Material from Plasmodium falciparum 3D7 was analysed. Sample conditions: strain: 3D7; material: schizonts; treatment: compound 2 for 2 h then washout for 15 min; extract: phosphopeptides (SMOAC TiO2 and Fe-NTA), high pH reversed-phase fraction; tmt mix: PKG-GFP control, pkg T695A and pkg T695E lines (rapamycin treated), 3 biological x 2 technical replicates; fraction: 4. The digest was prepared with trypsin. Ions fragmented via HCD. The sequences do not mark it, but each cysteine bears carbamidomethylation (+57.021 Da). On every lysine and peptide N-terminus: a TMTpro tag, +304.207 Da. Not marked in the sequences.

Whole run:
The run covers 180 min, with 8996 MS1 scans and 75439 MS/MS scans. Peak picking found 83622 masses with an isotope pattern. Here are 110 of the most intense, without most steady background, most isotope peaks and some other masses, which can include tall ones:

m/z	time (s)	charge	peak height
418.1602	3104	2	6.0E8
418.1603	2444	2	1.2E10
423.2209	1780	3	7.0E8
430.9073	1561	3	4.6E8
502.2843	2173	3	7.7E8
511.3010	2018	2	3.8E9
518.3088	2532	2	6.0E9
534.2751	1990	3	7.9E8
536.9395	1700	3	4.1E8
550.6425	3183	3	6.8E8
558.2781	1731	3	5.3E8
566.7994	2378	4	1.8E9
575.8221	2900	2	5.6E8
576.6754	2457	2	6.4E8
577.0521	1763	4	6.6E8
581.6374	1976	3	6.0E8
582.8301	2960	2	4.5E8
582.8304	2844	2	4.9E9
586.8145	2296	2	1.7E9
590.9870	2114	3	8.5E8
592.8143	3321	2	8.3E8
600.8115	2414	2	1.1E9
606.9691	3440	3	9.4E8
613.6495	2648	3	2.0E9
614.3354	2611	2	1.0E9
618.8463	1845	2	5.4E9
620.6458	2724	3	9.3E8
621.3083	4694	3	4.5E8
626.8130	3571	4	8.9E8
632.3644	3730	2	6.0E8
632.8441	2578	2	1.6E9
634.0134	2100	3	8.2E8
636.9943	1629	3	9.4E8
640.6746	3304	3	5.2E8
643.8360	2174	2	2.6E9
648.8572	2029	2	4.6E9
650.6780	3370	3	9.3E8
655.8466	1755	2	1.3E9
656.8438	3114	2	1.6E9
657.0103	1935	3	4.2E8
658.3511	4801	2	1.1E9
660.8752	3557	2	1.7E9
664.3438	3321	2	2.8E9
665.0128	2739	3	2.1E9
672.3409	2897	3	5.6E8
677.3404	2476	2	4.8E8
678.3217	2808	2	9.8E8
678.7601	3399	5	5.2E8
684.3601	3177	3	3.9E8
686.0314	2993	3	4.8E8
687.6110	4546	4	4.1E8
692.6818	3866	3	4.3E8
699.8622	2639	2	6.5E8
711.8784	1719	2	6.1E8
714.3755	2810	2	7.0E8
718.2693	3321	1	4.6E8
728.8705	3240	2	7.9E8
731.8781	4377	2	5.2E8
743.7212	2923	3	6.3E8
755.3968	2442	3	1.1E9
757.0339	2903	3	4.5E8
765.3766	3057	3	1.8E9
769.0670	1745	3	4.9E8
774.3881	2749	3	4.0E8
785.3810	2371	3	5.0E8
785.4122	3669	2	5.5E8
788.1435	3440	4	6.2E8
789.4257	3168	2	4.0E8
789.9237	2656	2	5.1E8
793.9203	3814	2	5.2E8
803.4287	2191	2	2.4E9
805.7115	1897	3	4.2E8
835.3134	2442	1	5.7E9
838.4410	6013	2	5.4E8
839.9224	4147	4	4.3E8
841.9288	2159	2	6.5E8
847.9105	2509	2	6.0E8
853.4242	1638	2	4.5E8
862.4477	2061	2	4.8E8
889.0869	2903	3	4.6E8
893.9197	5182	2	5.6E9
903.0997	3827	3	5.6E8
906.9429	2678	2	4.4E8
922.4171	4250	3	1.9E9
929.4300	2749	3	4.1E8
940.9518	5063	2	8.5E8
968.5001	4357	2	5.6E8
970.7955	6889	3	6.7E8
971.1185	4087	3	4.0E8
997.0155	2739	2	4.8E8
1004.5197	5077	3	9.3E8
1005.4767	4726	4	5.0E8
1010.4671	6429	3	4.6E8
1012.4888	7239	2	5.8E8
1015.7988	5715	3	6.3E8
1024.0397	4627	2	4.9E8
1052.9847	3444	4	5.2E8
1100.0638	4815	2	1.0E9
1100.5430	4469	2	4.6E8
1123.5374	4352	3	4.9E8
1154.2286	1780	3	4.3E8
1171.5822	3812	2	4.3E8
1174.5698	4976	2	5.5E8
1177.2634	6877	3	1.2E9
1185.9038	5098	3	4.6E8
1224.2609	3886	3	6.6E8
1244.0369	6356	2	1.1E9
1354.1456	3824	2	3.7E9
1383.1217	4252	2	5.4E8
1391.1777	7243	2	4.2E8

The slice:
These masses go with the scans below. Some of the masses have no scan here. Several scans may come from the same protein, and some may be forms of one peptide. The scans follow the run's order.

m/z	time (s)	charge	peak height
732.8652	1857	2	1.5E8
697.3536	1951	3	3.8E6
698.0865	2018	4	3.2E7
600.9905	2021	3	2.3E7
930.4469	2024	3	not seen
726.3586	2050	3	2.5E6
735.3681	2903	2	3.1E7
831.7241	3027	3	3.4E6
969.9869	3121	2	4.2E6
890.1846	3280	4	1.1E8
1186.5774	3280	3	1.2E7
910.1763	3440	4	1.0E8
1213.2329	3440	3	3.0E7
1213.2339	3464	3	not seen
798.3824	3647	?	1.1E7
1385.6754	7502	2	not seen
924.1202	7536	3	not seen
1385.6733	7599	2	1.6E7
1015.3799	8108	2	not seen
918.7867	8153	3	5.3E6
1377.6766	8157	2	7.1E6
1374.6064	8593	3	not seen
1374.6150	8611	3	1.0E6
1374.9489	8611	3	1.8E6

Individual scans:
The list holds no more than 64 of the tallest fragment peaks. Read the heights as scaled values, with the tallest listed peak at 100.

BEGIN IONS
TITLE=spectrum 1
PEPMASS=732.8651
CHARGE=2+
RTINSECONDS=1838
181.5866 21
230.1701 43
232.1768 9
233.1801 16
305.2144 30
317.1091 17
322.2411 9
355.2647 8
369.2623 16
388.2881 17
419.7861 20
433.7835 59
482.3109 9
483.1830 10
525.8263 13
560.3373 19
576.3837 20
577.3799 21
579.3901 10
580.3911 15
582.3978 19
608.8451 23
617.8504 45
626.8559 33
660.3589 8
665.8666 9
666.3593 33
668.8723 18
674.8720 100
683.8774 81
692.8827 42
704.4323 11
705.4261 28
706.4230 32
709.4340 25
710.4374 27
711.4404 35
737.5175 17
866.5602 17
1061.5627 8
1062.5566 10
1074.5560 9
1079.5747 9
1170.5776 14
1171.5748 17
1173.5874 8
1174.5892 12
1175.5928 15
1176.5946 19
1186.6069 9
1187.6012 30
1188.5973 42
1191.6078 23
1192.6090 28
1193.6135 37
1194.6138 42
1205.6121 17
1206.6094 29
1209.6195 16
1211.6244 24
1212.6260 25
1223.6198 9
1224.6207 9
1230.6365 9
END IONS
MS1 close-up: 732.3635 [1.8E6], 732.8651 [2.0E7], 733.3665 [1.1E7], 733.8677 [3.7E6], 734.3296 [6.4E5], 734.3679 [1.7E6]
Suggested sequence: KEPSS[+79.9663]DN
Confidence: 85%
Not ruled out: KEPS[+79.9663]SDN (5%)
The peaks do not settle the modification site.
From: Rho GTPase-activating protein, putative (PF3D7_1007200, Q8IJX0)
Identified fragments (best match): 737.52 b1; 866.56 b2; 525.83 b4^2; 317.11 y3-98; 560.34 b5-98^2; 617.85 b6-98^2; 683.88 precursor-98^2; 305.21 whole tag

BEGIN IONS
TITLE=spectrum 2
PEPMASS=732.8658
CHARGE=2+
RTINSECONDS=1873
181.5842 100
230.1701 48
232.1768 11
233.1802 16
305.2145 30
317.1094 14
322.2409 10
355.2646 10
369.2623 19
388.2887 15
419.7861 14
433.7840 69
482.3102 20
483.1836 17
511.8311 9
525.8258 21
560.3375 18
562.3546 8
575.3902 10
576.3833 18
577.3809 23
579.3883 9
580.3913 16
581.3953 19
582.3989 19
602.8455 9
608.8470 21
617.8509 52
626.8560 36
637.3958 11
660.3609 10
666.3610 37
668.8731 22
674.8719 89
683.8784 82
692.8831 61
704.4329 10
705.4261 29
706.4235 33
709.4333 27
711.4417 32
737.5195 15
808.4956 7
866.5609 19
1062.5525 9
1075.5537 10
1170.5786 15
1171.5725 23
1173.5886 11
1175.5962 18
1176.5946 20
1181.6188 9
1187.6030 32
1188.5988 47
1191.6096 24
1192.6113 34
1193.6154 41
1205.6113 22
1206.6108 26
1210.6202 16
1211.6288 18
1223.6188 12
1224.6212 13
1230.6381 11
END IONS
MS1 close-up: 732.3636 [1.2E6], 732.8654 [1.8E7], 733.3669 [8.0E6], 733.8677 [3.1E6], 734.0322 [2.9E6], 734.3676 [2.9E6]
Same precursor as scan 1. The peaks in common include that scan's b1, b2 and b4^2.
Suggested sequence: KEPSS[+79.9663]DN
Confidence: 85%
Not ruled out: KEPS[+79.9663]SDN (5%)
The peaks do not settle the modification site.
From: Rho GTPase-activating protein, putative (PF3D7_1007200, Q8IJX0)
Identified fragments (best match): 737.52 b1; 866.56 b2; 525.83 b4^2; 317.11 y3-98; 560.34 b5-98^2; 617.85 b6-98^2; 683.88 precursor-98^2; 305.21 whole tag

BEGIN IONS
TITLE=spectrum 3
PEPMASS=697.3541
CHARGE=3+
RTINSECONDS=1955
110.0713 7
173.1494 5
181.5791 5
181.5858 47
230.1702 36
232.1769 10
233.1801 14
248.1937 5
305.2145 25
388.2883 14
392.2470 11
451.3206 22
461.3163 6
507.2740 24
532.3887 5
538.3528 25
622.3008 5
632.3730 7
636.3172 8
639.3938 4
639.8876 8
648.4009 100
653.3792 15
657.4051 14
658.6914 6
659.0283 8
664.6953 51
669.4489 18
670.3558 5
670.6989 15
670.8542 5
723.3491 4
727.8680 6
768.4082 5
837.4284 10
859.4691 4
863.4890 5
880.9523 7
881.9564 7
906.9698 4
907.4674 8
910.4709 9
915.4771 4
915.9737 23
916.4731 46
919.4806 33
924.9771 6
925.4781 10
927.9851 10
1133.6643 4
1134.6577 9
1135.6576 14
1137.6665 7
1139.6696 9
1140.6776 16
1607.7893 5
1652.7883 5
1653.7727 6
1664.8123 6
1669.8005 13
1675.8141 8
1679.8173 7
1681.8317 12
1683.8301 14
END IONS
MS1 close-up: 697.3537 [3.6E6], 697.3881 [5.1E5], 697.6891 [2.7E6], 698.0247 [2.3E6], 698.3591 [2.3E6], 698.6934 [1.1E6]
Suggested sequence: SDESKS[+79.9663]DDSK
Confidence: 98%
From: Rho GTPase-activating protein, putative (PF3D7_1007200, Q8IJX0)
Identified fragments: 451.32 y1; 538.35 y2; 653.38 y3; 768.41 y4; 727.87 y7^2; 392.25 b1; 507.27 b2; 636.32 b3; 723.35 b4; 837.43 y5-98; 670.36 b7-98^2; 664.70 precursor-98^3; 305.21 whole tag; 670.85 b7-98^2 isotope

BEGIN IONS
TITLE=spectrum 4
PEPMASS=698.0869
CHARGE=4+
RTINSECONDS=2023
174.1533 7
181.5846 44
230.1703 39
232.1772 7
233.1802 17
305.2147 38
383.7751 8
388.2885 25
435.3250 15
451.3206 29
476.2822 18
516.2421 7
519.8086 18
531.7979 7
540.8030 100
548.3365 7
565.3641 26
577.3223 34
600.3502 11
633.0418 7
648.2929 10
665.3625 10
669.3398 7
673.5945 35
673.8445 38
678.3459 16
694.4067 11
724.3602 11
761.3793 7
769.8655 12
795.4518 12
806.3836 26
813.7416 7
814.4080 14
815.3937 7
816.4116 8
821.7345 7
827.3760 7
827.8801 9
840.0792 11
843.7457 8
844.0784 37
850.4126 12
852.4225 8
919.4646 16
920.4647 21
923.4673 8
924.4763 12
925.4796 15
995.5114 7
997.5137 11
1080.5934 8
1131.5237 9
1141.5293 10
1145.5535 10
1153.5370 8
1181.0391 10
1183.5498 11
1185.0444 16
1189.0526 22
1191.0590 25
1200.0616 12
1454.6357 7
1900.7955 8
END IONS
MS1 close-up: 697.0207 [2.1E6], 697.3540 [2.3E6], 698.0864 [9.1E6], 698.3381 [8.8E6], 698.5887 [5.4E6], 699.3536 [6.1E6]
Suggested sequence: GKEDDCS[+79.9663]NDERTENK
Confidence: 99%
From: Oocyst capsule protein Cap93, putative (PF3D7_1143800, Q8IHS7)
Identified fragments: 451.32 y1; 565.36 y2; 694.41 y3; 795.45 y4; 476.28 y5^2; 1080.59 y6; 540.80 y6^2; 519.81 b4^2; 577.32 b5^2; 548.34 y2-17; 531.80 y6-18^2; 769.87 y10-98^2; 827.38 y11-98^2; 806.38 b9-98^2; 673.59 precursor-98^4; 516.24 int ERTE; 305.21 whole tag; 673.84 precursor-98^4 isotope; 827.88 y11-98^2 isotope

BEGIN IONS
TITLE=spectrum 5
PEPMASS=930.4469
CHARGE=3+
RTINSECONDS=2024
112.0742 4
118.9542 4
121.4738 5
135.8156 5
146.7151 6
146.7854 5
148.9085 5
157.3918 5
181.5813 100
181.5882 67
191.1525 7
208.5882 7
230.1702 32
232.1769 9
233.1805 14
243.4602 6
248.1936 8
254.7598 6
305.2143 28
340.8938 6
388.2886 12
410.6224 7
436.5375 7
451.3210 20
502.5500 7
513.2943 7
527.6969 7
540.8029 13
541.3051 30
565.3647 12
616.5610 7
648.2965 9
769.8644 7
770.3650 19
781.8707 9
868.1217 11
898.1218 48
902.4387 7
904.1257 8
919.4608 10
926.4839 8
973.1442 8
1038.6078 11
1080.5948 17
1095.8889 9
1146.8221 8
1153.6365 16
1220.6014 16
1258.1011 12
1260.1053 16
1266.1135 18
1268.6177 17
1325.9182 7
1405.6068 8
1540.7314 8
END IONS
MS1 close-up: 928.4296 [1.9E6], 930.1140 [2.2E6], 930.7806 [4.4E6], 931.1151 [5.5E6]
Same neutral mass as scan 4, at another charge and at about the same time. Recurring here: that scan's y1, y2, y6 and y6^2.
Suggested sequence: GKEDDCS[+79.9663]NDERTENK
Confidence: 90%
From: Oocyst capsule protein Cap93, putative (PF3D7_1143800, Q8IHS7)
Identified fragments: 451.32 y1; 565.36 y2; 1080.59 y6; 540.80 y6^2; 1038.61 b4; 1153.64 b5; 769.86 y10-98^2; 305.21 whole tag

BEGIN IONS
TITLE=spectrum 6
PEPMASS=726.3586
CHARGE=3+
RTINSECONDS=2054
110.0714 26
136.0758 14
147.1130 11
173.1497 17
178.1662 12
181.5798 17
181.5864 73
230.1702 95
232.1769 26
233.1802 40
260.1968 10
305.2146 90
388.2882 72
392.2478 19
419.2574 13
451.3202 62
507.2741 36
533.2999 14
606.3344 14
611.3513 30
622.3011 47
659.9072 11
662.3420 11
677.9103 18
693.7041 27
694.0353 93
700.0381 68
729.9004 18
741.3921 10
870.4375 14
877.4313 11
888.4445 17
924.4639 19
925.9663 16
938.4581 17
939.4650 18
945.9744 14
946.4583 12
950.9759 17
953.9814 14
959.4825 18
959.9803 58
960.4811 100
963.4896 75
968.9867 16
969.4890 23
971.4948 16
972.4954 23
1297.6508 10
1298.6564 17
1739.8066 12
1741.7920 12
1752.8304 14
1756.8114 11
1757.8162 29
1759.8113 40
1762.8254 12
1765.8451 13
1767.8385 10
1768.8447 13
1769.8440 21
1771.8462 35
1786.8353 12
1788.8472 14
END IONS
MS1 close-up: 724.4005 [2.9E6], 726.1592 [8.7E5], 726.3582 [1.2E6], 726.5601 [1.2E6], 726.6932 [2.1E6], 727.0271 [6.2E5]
Suggested sequence: SDDSKS[+79.9663]EECK
Confidence: 50%
Not ruled out: something unlisted (50%)
From: Rho GTPase-activating protein, putative (PF3D7_1007200, Q8IJX0), if the peptide is right
Identified fragments: 451.32 y1; 611.35 y2; 392.25 b1; 507.27 b2; 622.30 b3; 938.46 y5-98; 693.70 precursor-98^3; 305.21 whole tag; 939.47 y5-98 isotope

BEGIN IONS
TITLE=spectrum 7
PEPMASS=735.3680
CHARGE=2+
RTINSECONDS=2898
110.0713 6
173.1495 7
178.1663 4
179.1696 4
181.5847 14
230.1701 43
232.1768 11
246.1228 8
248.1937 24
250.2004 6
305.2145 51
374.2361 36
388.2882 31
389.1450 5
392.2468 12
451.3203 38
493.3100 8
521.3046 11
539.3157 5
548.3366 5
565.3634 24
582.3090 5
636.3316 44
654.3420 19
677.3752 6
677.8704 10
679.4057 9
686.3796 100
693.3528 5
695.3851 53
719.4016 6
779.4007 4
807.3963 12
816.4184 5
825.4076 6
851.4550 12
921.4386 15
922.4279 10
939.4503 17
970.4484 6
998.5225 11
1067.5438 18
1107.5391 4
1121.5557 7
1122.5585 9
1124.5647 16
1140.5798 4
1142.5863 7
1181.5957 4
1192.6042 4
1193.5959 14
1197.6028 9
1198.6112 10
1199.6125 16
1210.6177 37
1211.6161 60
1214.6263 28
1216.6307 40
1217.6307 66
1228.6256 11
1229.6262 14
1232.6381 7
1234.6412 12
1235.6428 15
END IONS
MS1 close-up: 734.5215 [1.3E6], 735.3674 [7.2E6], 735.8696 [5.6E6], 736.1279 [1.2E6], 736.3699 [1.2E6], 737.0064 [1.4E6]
Suggested sequence: S[+79.9663]FDGNNK
Confidence: 99%
From: Uncharacterized protein (PF3D7_0914500, Q8I307)
Identified fragments: 451.32 y1; 565.36 y2; 679.41 y3; 851.46 y5; 998.52 y6; 548.34 y2-17; 719.40 y4-17; 521.30 b2-98; 636.33 b3-98; 693.35 b4-98; 807.40 b5-98; 921.44 b6-98; 686.38 precursor-98^2; 305.21 whole tag

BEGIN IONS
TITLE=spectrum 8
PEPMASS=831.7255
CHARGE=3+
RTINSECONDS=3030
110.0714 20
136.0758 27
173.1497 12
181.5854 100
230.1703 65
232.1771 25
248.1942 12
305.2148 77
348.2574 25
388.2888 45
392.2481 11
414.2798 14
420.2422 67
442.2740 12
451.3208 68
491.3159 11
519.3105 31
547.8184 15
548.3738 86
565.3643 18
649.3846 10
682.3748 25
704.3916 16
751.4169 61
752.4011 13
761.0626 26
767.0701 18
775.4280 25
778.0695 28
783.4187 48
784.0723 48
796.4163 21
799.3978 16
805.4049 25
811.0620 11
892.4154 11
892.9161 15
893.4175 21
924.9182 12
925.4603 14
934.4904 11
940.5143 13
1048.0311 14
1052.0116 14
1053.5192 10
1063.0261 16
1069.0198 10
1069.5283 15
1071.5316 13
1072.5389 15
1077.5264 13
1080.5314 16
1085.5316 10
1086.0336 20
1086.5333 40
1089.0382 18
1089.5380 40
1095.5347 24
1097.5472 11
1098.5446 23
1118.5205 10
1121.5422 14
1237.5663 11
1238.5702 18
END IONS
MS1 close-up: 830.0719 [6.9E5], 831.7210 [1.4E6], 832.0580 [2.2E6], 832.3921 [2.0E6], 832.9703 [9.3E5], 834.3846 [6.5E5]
Suggested sequence: DVYNENM[+15.9949]DSAYRS[+79.9663]PK
Confidence: 75%
Not ruled out: DVYNENM[+15.9949]DS[+79.9663]AYRSPK (15%)
The peaks do not settle the modification site.
From: non-specific serine/threonine protein kinase (PF3D7_1228300, Q8I5D5)
Identified fragments (best match): 451.32 y1; 548.37 y2; 420.24 b1; 519.31 b2; 682.37 b3; 796.42 b4; 925.46 b5; 547.82 y7-98^2; 1237.57 b8-64; 392.25 a1; 491.32 a2; 136.08 Imm-Y; 305.21 whole tag

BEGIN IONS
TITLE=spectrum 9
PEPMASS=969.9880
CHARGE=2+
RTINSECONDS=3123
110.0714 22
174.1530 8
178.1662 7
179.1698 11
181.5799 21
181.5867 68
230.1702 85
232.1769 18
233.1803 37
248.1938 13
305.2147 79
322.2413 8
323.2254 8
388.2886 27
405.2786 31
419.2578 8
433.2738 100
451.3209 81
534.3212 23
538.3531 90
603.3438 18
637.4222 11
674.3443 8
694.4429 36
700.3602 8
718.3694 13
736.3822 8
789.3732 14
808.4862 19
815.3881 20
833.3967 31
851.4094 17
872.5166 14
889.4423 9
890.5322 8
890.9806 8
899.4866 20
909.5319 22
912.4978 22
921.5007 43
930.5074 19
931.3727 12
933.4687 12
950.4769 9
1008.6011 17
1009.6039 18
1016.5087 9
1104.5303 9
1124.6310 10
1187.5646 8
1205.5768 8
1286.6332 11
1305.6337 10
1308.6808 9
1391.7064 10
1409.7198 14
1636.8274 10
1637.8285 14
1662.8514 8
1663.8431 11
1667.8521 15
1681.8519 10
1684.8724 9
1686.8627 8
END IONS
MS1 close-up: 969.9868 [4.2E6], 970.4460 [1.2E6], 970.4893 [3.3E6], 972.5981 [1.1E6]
Suggested sequence: QTS[+79.9663]DDVTNGVSK
Confidence: 98%
From: Oocyst capsule protein Cap93, putative (PF3D7_1143800, Q8IHS7)
Identified fragments: 451.32 y1; 538.35 y2; 637.42 y3; 694.44 y4; 808.49 y5; 909.53 y6; 1008.60 y7; 433.27 b1; 534.32 b2; 931.37 b5; 603.34 b3-98; 718.37 b4-98; 833.40 b5-98; 405.28 a1; 305.21 whole tag; 1009.60 y7 isotope

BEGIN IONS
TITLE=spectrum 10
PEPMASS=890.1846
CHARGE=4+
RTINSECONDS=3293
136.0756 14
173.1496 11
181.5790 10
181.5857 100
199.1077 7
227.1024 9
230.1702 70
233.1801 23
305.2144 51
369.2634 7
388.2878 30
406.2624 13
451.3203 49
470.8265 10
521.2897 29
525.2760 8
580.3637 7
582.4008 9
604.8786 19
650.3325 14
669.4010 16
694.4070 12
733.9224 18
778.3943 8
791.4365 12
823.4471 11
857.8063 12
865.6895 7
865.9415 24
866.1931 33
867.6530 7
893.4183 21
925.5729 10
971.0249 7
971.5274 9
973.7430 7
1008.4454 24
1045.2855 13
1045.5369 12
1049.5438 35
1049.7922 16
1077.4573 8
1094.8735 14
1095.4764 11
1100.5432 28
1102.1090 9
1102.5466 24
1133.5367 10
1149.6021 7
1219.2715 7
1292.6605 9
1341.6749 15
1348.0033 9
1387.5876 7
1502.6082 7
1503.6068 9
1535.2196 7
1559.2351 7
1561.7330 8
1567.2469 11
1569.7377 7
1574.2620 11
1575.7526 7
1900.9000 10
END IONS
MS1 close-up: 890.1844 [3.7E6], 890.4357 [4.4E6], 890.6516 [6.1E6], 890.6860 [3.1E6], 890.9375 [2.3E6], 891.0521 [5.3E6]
Suggested sequence: TDEQDDSYEDS[+79.9663]EKEEEGKK
Confidence: 98%
From: Rho GTPase-activating protein, putative (PF3D7_1007200, Q8IJX0)
Identified fragments: 451.32 y1; 470.83 y3^2; 406.26 b1; 521.29 b2; 650.33 b3; 778.39 b4; 893.42 b5; 1008.45 b6; 1095.48 b7; 1387.59 b9; 1502.61 b10; 1341.67 y15-98^2; 1077.46 b7-18; 865.69 precursor-98^4; 136.08 Imm-Y; 305.21 whole tag; 865.94 precursor-98^4 isotope; 866.19 precursor-98^4 2nd isotope; 1503.61 b10 isotope

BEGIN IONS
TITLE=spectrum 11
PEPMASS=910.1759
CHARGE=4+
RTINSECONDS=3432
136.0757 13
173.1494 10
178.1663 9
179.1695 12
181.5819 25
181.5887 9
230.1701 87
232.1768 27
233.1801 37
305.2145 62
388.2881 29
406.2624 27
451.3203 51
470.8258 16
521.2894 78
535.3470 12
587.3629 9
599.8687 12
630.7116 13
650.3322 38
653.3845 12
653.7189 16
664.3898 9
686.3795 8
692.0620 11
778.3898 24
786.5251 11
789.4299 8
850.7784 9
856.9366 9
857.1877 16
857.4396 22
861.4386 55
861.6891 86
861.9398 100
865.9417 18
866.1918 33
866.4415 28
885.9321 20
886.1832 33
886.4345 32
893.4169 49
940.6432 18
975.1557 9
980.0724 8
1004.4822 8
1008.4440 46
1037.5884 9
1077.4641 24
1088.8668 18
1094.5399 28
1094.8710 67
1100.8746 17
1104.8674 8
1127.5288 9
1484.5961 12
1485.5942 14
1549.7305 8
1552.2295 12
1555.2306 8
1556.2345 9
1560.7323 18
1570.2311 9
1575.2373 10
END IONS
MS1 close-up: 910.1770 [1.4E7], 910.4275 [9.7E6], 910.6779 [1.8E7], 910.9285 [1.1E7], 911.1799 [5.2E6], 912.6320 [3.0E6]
Against scan 10, the neutral mass is about 79.97 Da heavier. Recurring here: that scan's b1, b2, b3, b4, b5, b6, y1 and y3^2.
Suggested sequence: TDEQDDS[+79.9663]YEDS[+79.9663]EKEEEGKK
Confidence: 75%
Not ruled out: TDEQDDSY[+79.9663]EDS[+79.9663]EKEEEGKK (15%); TDEQDDS[+79.9663]Y[+79.9663]EDSEKEEEGKK (10%)
The peaks do not settle the modification site.
From: Rho GTPase-activating protein, putative (PF3D7_1007200, Q8IJX0)
Identified fragments (best match): 451.32 y1; 940.64 y3; 470.83 y3^2; 535.35 y4^2; 599.87 y5^2; 664.39 y6^2; 587.36 y7^3; 406.26 b1; 521.29 b2; 650.33 b3; 778.39 b4; 893.42 b5; 1008.44 b6; 1077.46 b7-98; 1484.60 b10-98; 136.08 Imm-Y; 305.21 whole tag; 1485.59 b10-98 isotope

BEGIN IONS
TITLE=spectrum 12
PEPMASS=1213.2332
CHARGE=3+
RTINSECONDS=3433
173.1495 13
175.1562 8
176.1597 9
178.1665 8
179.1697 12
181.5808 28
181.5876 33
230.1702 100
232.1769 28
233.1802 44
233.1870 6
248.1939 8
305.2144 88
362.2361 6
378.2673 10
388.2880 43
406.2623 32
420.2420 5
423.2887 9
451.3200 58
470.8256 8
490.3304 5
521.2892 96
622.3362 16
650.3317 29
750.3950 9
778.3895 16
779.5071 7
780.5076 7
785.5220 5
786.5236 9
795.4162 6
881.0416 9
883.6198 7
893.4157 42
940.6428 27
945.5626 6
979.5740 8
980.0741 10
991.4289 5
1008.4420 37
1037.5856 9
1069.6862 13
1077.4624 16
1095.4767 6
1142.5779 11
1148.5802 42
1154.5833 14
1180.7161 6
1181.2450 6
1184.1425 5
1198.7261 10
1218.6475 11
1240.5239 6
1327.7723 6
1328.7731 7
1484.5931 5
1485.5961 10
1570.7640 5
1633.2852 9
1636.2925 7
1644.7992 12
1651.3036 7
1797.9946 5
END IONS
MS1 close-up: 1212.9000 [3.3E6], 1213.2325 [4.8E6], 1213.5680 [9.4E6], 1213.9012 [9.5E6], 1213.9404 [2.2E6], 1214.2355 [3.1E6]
Compared with scan 10, the neutral mass is about 79.97 Da heavier. The peaks in common include scan 10's b1, b2, b3, b4, b5, b6, y1 and y3^2.
Suggested sequence: TDEQDDS[+79.9663]YEDS[+79.9663]EKEEEGKK
Confidence: 85%
Not ruled out: TDEQDDSY[+79.9663]EDS[+79.9663]EKEEEGKK (15%)
The peaks do not settle the modification site.
From: Rho GTPase-activating protein, putative (PF3D7_1007200, Q8IJX0)
Identified fragments (best match): 451.32 y1; 883.62 y2; 940.64 y3; 470.83 y3^2; 1069.69 y4; 1198.73 y5; 1327.77 y6; 406.26 b1; 521.29 b2; 650.33 b3; 778.39 b4; 893.42 b5; 1008.44 b6; 1180.72 y5-18; 979.57 y9-98^2; 1077.46 b7-98; 1240.52 b8-98; 1484.59 b10-98; 378.27 a1; 622.34 a3; 750.40 a4; 305.21 whole tag; 980.07 y9-98^2 isotope; 1328.77 y6 isotope

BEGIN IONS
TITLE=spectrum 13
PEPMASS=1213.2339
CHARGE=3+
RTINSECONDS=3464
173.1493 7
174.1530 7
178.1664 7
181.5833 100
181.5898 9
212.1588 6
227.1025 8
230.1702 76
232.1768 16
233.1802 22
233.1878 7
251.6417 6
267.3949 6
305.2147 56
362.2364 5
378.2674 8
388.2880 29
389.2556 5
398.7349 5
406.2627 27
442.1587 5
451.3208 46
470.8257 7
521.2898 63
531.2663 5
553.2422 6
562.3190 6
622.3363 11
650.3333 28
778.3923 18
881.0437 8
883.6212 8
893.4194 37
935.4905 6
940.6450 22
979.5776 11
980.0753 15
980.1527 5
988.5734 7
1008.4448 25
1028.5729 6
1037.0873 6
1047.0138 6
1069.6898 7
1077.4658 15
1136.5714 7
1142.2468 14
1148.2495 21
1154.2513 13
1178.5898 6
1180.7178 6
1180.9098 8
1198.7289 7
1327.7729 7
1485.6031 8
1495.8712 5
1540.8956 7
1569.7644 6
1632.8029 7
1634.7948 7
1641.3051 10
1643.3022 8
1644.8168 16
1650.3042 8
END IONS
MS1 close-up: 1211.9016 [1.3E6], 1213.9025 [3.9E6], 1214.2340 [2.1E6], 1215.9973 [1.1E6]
Same precursor as scan 12. Recurring here: that scan's b6, y1, y2, y3, y3^2, y4, y5 and y6.
Suggested sequence: TDEQDDS[+79.9663]YEDS[+79.9663]EKEEEGKK
Confidence: 90%
Not ruled out: TDEQDDSY[+79.9663]EDS[+79.9663]EKEEEGKK (5%)
The peaks do not settle the modification site.
From: Rho GTPase-activating protein, putative (PF3D7_1007200, Q8IJX0)
Identified fragments (best match): 451.32 y1; 883.62 y2; 940.65 y3; 470.83 y3^2; 1069.69 y4; 1198.73 y5; 1327.77 y6; 406.26 b1; 521.29 b2; 650.33 b3; 778.39 b4; 893.42 b5; 1008.44 b6; 1180.72 y5-18; 979.58 y9-98^2; 1037.09 y10-98^2; 1077.47 b7-98; 378.27 a1; 622.34 a3; 305.21 whole tag; 980.08 y9-98^2 isotope

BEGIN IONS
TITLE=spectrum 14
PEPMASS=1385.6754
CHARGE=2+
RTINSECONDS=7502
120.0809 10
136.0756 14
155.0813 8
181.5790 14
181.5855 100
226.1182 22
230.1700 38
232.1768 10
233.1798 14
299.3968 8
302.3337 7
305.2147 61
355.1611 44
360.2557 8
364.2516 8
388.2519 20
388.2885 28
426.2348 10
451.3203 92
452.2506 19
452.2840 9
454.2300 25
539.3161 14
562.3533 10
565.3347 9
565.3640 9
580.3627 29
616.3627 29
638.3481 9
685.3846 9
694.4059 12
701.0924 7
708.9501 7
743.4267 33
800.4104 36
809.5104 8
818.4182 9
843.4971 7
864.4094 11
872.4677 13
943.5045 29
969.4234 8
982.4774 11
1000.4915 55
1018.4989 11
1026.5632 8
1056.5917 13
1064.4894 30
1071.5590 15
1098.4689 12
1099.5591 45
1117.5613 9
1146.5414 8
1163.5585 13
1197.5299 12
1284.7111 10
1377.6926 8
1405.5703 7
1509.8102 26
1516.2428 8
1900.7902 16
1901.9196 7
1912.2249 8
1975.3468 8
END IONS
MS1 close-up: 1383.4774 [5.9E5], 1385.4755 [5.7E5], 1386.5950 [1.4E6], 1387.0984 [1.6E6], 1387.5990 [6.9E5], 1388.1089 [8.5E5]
Suggested sequence: M[+15.9949]LDS[+79.9663]DAEVPQEVLAEYEK
Confidence: 99%
From: Rho GTPase-activating protein, putative (PF3D7_1007200, Q8IJX0)
Identified fragments: 451.32 y1; 580.36 y2; 743.43 y3; 872.47 y4; 943.50 y5; 1056.59 y6; 1284.71 y8; 1509.81 y10; 452.25 b1; 565.33 b2; 562.35 y2-18; 616.36 b3-64; 864.41 b5-98; 969.42 b6-64; 1064.49 b7-98; 1098.47 b7-64; 1163.56 b8-98; 1197.53 b8-64; 355.16 int PQE; 454.23 int EVPQ; 638.35 int PQEVLA; 136.08 Imm-Y; 305.21 whole tag

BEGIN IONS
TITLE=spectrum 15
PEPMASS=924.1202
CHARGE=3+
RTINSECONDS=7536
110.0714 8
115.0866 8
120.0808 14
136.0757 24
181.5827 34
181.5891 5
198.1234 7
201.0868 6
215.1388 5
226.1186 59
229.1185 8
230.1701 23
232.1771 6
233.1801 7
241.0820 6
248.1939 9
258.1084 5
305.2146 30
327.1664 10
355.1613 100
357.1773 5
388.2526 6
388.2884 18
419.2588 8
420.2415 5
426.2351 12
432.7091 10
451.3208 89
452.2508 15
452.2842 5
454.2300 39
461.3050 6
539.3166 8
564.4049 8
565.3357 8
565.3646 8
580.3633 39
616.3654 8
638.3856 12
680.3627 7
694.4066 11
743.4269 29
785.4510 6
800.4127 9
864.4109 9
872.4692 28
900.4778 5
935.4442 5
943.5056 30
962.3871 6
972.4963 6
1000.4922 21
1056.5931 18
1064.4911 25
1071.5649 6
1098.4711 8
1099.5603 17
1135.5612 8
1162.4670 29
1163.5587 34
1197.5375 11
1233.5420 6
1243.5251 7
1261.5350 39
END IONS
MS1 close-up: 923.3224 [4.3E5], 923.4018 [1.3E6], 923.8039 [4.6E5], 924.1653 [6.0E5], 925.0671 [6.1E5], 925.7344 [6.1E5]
The same neutral mass as scan 14, at another charge. The peaks in common include that scan's b1, b2, y1, y2, y3, y4, y5 and y6.
Suggested sequence: M[+15.9949]LDS[+79.9663]DAEVPQEVLAEYEK
Confidence: 99%
From: Rho GTPase-activating protein, putative (PF3D7_1007200, Q8IJX0)
Identified fragments: 451.32 y1; 580.36 y2; 743.43 y3; 872.47 y4; 943.51 y5; 1056.59 y6; 452.25 b1; 565.34 b2; 680.36 b3; 962.39 b5; 1162.47 b7; 1261.54 b8; 616.37 b3-64; 864.41 b5-98; 935.44 b6-98; 1064.49 b7-98; 1098.47 b7-64; 1163.56 b8-98; 1197.54 b8-64; 1243.53 b8-18; 1233.54 a8; 198.12 int PQ-28; 201.09 int AE; 226.12 int PQ; 229.12 int LD; 258.11 int QE; 355.16 int PQE; 357.18 int QEV; 454.23 int EVPQ; 136.08 Imm-Y; 305.21 whole tag

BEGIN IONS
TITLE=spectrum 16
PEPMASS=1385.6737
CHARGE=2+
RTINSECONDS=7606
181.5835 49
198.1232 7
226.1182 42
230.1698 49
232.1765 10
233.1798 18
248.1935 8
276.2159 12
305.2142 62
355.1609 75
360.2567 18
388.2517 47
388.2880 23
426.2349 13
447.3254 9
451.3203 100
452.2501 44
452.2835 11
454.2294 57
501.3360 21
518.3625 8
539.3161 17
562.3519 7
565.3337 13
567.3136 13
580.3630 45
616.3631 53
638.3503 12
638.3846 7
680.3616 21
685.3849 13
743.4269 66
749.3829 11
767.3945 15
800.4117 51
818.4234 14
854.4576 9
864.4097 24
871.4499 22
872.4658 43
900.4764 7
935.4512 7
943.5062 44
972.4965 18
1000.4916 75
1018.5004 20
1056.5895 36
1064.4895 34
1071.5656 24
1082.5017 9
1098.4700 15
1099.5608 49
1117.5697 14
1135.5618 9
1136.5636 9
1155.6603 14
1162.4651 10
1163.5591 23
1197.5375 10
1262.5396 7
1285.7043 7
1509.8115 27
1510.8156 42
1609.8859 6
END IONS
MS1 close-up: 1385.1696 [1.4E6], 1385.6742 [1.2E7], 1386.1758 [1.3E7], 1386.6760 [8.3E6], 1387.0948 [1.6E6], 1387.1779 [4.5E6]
Same precursor as scan 14, but 2 min later. Recurring here: that scan's b2, y1, y2, y3, y4, y5, y6 and y10.
Suggested sequence: M[+15.9949]LDS[+79.9663]DAEVPQEVLAEYEK
Confidence: 99%
From: Rho GTPase-activating protein, putative (PF3D7_1007200, Q8IJX0)
Identified fragments: 451.32 y1; 580.36 y2; 743.43 y3; 872.47 y4; 943.51 y5; 1056.59 y6; 1155.66 y7; 1509.81 y10; 452.25 b1; 565.33 b2; 680.36 b3; 1162.47 b7; 562.35 y2-18; 854.46 y4-18; 501.34 b2-64; 616.36 b3-64; 749.38 b4-98; 864.41 b5-98; 935.45 b6-98; 1064.49 b7-98; 1098.47 b7-64; 1163.56 b8-98; 1197.54 b8-64; 355.16 int PQE; 454.23 int EVPQ; 567.31 int PQEVL; 638.35 int PQEVLA; 305.21 whole tag; 1510.82 y10 isotope

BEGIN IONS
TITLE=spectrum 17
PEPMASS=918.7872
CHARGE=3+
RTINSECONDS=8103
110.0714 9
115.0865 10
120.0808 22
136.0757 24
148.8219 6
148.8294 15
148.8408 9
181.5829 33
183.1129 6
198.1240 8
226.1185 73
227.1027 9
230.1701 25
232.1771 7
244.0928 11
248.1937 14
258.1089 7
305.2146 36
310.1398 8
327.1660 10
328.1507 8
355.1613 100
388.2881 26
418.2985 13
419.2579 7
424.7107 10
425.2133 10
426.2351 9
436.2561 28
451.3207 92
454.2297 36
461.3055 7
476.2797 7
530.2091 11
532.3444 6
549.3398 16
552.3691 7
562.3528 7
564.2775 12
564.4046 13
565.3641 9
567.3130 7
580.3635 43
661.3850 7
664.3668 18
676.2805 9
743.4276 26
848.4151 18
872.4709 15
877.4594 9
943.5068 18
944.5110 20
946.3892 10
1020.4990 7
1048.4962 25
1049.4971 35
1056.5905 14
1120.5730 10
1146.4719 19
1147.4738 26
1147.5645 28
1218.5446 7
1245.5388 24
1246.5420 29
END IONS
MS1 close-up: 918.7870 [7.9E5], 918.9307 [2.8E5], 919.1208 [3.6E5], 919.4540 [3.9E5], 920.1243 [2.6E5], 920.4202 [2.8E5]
Compared with scan 16, the neutral mass is about 15.99 Da lighter. The peaks in common include that scan's y1, y2, y3, y4, y5 and y6. Moved by the same mass: that scan's b1 to 436.26, b2 to 549.34, b3 to 664.37, b7 to 1146.47.
Suggested sequence: MLDS[+79.9663]DAEVPQEVLAEYEK
Confidence: 99%
From: Rho GTPase-activating protein, putative (PF3D7_1007200, Q8IJX0)
Identified fragments: 451.32 y1; 580.36 y2; 743.43 y3; 872.47 y4; 943.51 y5; 1056.59 y6; 436.26 b1; 549.34 b2; 664.37 b3; 946.39 b5; 1146.47 b7; 1245.54 b8; 562.35 y2-18; 848.42 b5-98; 1048.50 b7-98; 1147.56 b8-98; 355.16 int PQE; 454.23 int EVPQ; 567.31 int PQEVL; 136.08 Imm-Y; 305.21 whole tag; 944.51 y5 isotope; 1147.47 b7 isotope; 1246.54 b8 isotope

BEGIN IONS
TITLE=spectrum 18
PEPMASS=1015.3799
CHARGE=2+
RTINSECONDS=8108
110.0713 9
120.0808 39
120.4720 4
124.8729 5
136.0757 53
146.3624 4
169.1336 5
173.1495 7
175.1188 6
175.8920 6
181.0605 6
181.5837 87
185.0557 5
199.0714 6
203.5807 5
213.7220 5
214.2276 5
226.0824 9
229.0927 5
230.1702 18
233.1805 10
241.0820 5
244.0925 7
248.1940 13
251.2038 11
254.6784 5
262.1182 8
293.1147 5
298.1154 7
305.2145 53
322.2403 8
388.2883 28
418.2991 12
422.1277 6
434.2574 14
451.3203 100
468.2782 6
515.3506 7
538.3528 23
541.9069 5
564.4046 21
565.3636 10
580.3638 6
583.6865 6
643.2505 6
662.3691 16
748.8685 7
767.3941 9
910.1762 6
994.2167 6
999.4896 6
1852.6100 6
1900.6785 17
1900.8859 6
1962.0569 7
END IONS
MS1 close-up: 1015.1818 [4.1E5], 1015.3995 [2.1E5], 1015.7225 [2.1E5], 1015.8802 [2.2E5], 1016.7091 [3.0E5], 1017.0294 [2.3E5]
Suggested sequence: no reliable match

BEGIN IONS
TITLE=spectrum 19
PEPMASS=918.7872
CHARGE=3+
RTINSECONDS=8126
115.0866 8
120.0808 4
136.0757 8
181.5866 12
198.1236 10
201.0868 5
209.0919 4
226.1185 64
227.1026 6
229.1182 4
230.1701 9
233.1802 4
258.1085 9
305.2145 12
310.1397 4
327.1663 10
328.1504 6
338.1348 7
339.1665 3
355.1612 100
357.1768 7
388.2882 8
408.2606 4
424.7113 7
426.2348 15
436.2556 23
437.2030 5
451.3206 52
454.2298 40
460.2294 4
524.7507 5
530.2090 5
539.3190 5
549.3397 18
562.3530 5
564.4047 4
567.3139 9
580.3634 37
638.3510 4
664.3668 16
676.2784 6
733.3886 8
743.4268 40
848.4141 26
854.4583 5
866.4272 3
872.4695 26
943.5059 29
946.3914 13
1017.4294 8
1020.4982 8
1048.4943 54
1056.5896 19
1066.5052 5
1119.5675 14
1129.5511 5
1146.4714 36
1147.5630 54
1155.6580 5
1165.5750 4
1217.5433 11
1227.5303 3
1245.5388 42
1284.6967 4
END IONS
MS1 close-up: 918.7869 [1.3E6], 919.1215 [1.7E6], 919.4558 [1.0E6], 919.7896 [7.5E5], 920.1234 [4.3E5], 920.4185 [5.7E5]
Same precursor as scan 17 and at about the same time. Shared peaks include scan 17's b7, b8, y1, y2, y3, y4, y5 and y6.
Suggested sequence: MLDS[+79.9663]DAEVPQEVLAEYEK
Confidence: 99%
From: Rho GTPase-activating protein, putative (PF3D7_1007200, Q8IJX0)
Identified fragments: 451.32 y1; 580.36 y2; 743.43 y3; 872.47 y4; 943.51 y5; 1056.59 y6; 1155.66 y7; 1284.70 y8; 436.26 b1; 549.34 b2; 664.37 b3; 946.39 b5; 1017.43 b6; 1146.47 b7; 1245.54 b8; 562.35 y2-18; 854.46 y4-18; 733.39 b4-98; 848.41 b5-98; 1048.49 b7-98; 1147.56 b8-98; 1227.53 b8-18; 408.26 a1; 1217.54 a8; 198.12 int PQ-28; 201.09 int AE; 226.12 int PQ; 229.12 int LD; 258.11 int QE; 339.17 int QEV-18; 355.16 int PQE; 357.18 int QEV; 454.23 int EVPQ; 567.31 int PQEVL; 638.35 int PQEVLA; 136.08 Imm-Y; 305.21 whole tag

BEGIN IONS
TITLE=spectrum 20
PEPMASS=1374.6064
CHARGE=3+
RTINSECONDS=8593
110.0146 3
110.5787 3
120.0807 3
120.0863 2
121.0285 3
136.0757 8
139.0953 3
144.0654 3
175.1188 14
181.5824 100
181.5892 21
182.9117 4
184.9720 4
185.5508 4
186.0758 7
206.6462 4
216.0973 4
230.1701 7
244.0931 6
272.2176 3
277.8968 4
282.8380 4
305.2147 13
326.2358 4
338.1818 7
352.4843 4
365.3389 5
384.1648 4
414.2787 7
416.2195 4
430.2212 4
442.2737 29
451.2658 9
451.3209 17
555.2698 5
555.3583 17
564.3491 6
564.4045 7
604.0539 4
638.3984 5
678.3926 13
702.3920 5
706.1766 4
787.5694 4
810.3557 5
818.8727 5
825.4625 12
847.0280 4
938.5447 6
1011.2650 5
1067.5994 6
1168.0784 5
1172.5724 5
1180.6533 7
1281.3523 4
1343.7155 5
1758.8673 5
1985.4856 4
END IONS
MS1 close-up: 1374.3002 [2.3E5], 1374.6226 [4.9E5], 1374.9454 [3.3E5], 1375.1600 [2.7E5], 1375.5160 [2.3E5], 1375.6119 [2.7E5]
Suggested sequence: HIM[+15.9949]EYDNS[+79.9663]ENTIDDLSEEENYNQLFNLLYR
Confidence: 50%
Not ruled out: HIM[+15.9949]EYDNSENT[+79.9663]IDDLSEEENYNQLFNLLYR (30%); HIM[+15.9949]EYDNSENTIDDLS[+79.9663]EEENYNQLFNLLYR (15%)
The peaks do not settle the modification site.
From: Plasmodium RESA N-terminal domain-containing protein (PF3D7_1102500, Q8IIX5)
Identified fragments (best match): 175.12 y1; 338.18 y2; 451.27 y3; 564.35 y4; 678.39 y5; 825.46 y6; 938.54 y7; 1180.65 y9; 1343.72 y10; 442.27 b1; 555.36 b2; 702.39 b3; 416.22 b4^2; 555.27 b6^2; 638.40 b3-64; 818.87 b11-98^2; 414.28 a1; 120.08 Imm-F; 136.08 Imm-Y; 305.21 whole tag

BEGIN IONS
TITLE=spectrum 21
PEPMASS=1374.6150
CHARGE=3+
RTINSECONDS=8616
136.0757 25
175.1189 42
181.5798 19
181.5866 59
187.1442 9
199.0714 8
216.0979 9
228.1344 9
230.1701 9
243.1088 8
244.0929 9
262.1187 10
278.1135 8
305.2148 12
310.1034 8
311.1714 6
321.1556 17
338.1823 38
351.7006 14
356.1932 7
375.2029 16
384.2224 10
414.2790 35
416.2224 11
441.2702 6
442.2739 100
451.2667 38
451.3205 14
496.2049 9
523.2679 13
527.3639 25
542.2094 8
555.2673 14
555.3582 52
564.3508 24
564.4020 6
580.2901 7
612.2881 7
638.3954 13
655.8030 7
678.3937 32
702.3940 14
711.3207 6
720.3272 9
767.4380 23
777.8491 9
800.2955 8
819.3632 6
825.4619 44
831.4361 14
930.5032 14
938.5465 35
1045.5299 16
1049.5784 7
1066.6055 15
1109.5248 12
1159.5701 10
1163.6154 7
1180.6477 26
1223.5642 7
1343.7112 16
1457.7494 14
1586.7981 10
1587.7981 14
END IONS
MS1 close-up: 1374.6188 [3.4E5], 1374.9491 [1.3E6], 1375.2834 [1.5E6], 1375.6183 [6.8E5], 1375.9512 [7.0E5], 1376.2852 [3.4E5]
Suggested sequence: HIM[+15.9949]EYDNSENTIDDLS[+79.9663]EEENYNQLFNLLYR
Confidence: 50%
Not ruled out: HIM[+15.9949]EYDNSENT[+79.9663]IDDLSEEENYNQLFNLLYR (40%); HIM[+15.9949]EYDNS[+79.9663]ENTIDDLSEEENYNQLFNLLYR (5%)
The peaks do not settle the modification site.
From: Plasmodium RESA N-terminal domain-containing protein (PF3D7_1102500, Q8IIX5)
Identified fragments (best match): 175.12 y1; 338.18 y2; 451.27 y3; 564.35 y4; 678.39 y5; 825.46 y6; 938.55 y7; 1066.61 y8; 1180.65 y9; 1343.71 y10; 1457.75 y11; 1586.80 y12; 442.27 b1; 555.36 b2; 702.39 b3; 351.70 b3^2; 831.44 b4; 416.22 b4^2; 1109.52 b6; 555.27 b6^2; 1223.56 b7; 612.29 b7^2; 655.80 b8^2; 720.33 b9^2; 321.16 y2-17; 1049.58 y8-17; 1163.62 y9-17; 638.40 b3-64; 767.44 b4-64; 930.50 b5-64; 1045.53 b6-64; 1159.57 b7-64; 711.32 b9-18^2; 819.36 b11-17^2; 414.28 a1; 527.36 a2; 216.10 int NT; 228.13 int NL; 243.11 int NQ; 244.09 int EN; 262.12 int FN; 278.11 int NY; 356.19 int NQL; 375.20 int LFN; 136.08 Imm-Y; 305.21 whole tag; 1587.80 y12 isotope

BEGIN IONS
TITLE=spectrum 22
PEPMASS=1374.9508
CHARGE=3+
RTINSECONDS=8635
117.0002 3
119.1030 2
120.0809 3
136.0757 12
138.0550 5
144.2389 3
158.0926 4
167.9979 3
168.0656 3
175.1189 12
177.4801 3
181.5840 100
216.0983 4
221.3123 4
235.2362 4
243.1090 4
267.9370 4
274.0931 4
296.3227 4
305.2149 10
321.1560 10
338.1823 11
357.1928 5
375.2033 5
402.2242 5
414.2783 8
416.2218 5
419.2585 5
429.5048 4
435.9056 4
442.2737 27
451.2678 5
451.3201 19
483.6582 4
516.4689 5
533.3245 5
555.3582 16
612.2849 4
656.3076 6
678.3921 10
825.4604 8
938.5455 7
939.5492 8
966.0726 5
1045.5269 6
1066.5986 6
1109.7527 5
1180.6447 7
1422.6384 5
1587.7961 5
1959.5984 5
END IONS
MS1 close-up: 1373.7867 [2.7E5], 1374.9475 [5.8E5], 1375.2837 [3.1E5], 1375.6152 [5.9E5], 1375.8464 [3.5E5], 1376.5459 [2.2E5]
Suggested sequence: HIM[+15.9949]EYDNSENTIDDLS[+79.9663]EEENYNQLFNLLYR picked at isotope +1
Confidence: 35%
Not ruled out: HIM[+15.9949]EYDNS[+79.9663]ENTIDDLSEEENYNQLFNLLYR picked at isotope +1 (20%); HIM[+15.9949]EYDNSENT[+79.9663]IDDLSEEENYNQLFNLLYR picked at isotope +1 (15%); HIM[+15.9949]EYDNSENTIDDLSEEENY[+79.9663]NQLFNLLYR picked at isotope +1 (10%); something unlisted (20%)
The peaks do not settle the modification site.
From: Plasmodium RESA N-terminal domain-containing protein (PF3D7_1102500, Q8IIX5)
Identified fragments (best match): 175.12 y1; 338.18 y2; 451.27 y3; 678.39 y5; 825.46 y6; 938.55 y7; 1066.60 y8; 1180.64 y9; 442.27 b1; 555.36 b2; 416.22 b4^2; 612.28 b7^2; 158.09 y1-17; 321.16 y2-17; 1045.53 b6-64; 414.28 a1; 375.20 int LFN; 120.08 Imm-F; 136.08 Imm-Y; 305.21 whole tag; 939.55 y7 isotope

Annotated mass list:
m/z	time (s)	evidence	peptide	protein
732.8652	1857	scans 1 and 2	KEPSS[+79.9663]DN (site uncertain)	Rho GTPase-activating protein, putative (Q8IJX0)
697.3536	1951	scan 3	SDESKS[+79.9663]DDSK	Rho GTPase-activating protein, putative (Q8IJX0)
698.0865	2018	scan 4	GKEDDCS[+79.9663]NDERTENK	Oocyst capsule protein Cap93, putative (Q8IHS7)
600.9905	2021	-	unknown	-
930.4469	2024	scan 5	GKEDDCS[+79.9663]NDERTENK	Oocyst capsule protein Cap93, putative (Q8IHS7)
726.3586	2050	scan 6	SDDSKS[+79.9663]EECK (only a guess)	Rho GTPase-activating protein, putative (Q8IJX0), if the peptide is right
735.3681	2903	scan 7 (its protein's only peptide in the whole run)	S[+79.9663]FDGNNK	Uncharacterized protein (Q8I307) (rests on one peptide)
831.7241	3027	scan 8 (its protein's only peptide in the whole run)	DVYNENM[+15.9949]DSAYRS[+79.9663]PK (site uncertain)	non-specific serine/threonine protein kinase (Q8I5D5) (rests on one peptide)
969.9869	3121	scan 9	QTS[+79.9663]DDVTNGVSK	Oocyst capsule protein Cap93, putative (Q8IHS7)
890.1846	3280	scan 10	TDEQDDSYEDS[+79.9663]EKEEEGKK	Rho GTPase-activating protein, putative (Q8IJX0)
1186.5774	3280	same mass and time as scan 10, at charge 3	TDEQDDSYEDS[+79.9663]EKEEEGKK	Rho GTPase-activating protein, putative (Q8IJX0)
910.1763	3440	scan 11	TDEQDDS[+79.9663]YEDS[+79.9663]EKEEEGKK (site uncertain)	Rho GTPase-activating protein, putative (Q8IJX0)
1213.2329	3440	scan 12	TDEQDDS[+79.9663]YEDS[+79.9663]EKEEEGKK (site uncertain)	Rho GTPase-activating protein, putative (Q8IJX0)
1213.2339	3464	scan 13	TDEQDDS[+79.9663]YEDS[+79.9663]EKEEEGKK (site uncertain)	Rho GTPase-activating protein, putative (Q8IJX0)
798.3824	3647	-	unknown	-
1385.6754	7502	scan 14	M[+15.9949]LDS[+79.9663]DAEVPQEVLAEYEK	Rho GTPase-activating protein, putative (Q8IJX0)
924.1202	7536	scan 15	M[+15.9949]LDS[+79.9663]DAEVPQEVLAEYEK	Rho GTPase-activating protein, putative (Q8IJX0)
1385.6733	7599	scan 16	M[+15.9949]LDS[+79.9663]DAEVPQEVLAEYEK	Rho GTPase-activating protein, putative (Q8IJX0)
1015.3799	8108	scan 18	unknown	-
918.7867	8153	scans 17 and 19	MLDS[+79.9663]DAEVPQEVLAEYEK	Rho GTPase-activating protein, putative (Q8IJX0)
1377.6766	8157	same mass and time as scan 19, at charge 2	MLDS[+79.9663]DAEVPQEVLAEYEK	Rho GTPase-activating protein, putative (Q8IJX0)
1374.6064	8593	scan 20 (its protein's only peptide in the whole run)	HIM[+15.9949]EYDNS[+79.9663]ENTIDDLSEEENYNQLFNLLYR (site uncertain)	Plasmodium RESA N-terminal domain-containing protein (Q8IIX5) (rests on one peptide)
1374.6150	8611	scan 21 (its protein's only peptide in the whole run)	HIM[+15.9949]EYDNSENTIDDLS[+79.9663]EEENYNQLFNLLYR (site uncertain)	Plasmodium RESA N-terminal domain-containing protein (Q8IIX5) (rests on one peptide)
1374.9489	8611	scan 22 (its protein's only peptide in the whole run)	HIM[+15.9949]EYDNSENTIDDLS[+79.9663]EEENYNQLFNLLYR picked at isotope +1 (site uncertain)	Plasmodium RESA N-terminal domain-containing protein (Q8IIX5) (rests on one peptide)

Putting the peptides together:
- Scans 1, 2, 3, 10, 11, 12, 13, 14, 15, 16, 17 and 19: 4 peptides of Rho GTPase-activating protein, putative (PF3D7_1007200, Q8IJX0). These scans cover residues 1-18, 444-453, 561-579 and 587-593 of its 593 residues. Scan 6 may belong here too.
- Scans 4, 5 and 9: 2 peptides of Oocyst capsule protein Cap93, putative (PF3D7_1143800, Q8IHS7). These scans cover residues 9-20 and 84-98 of its 899 residues.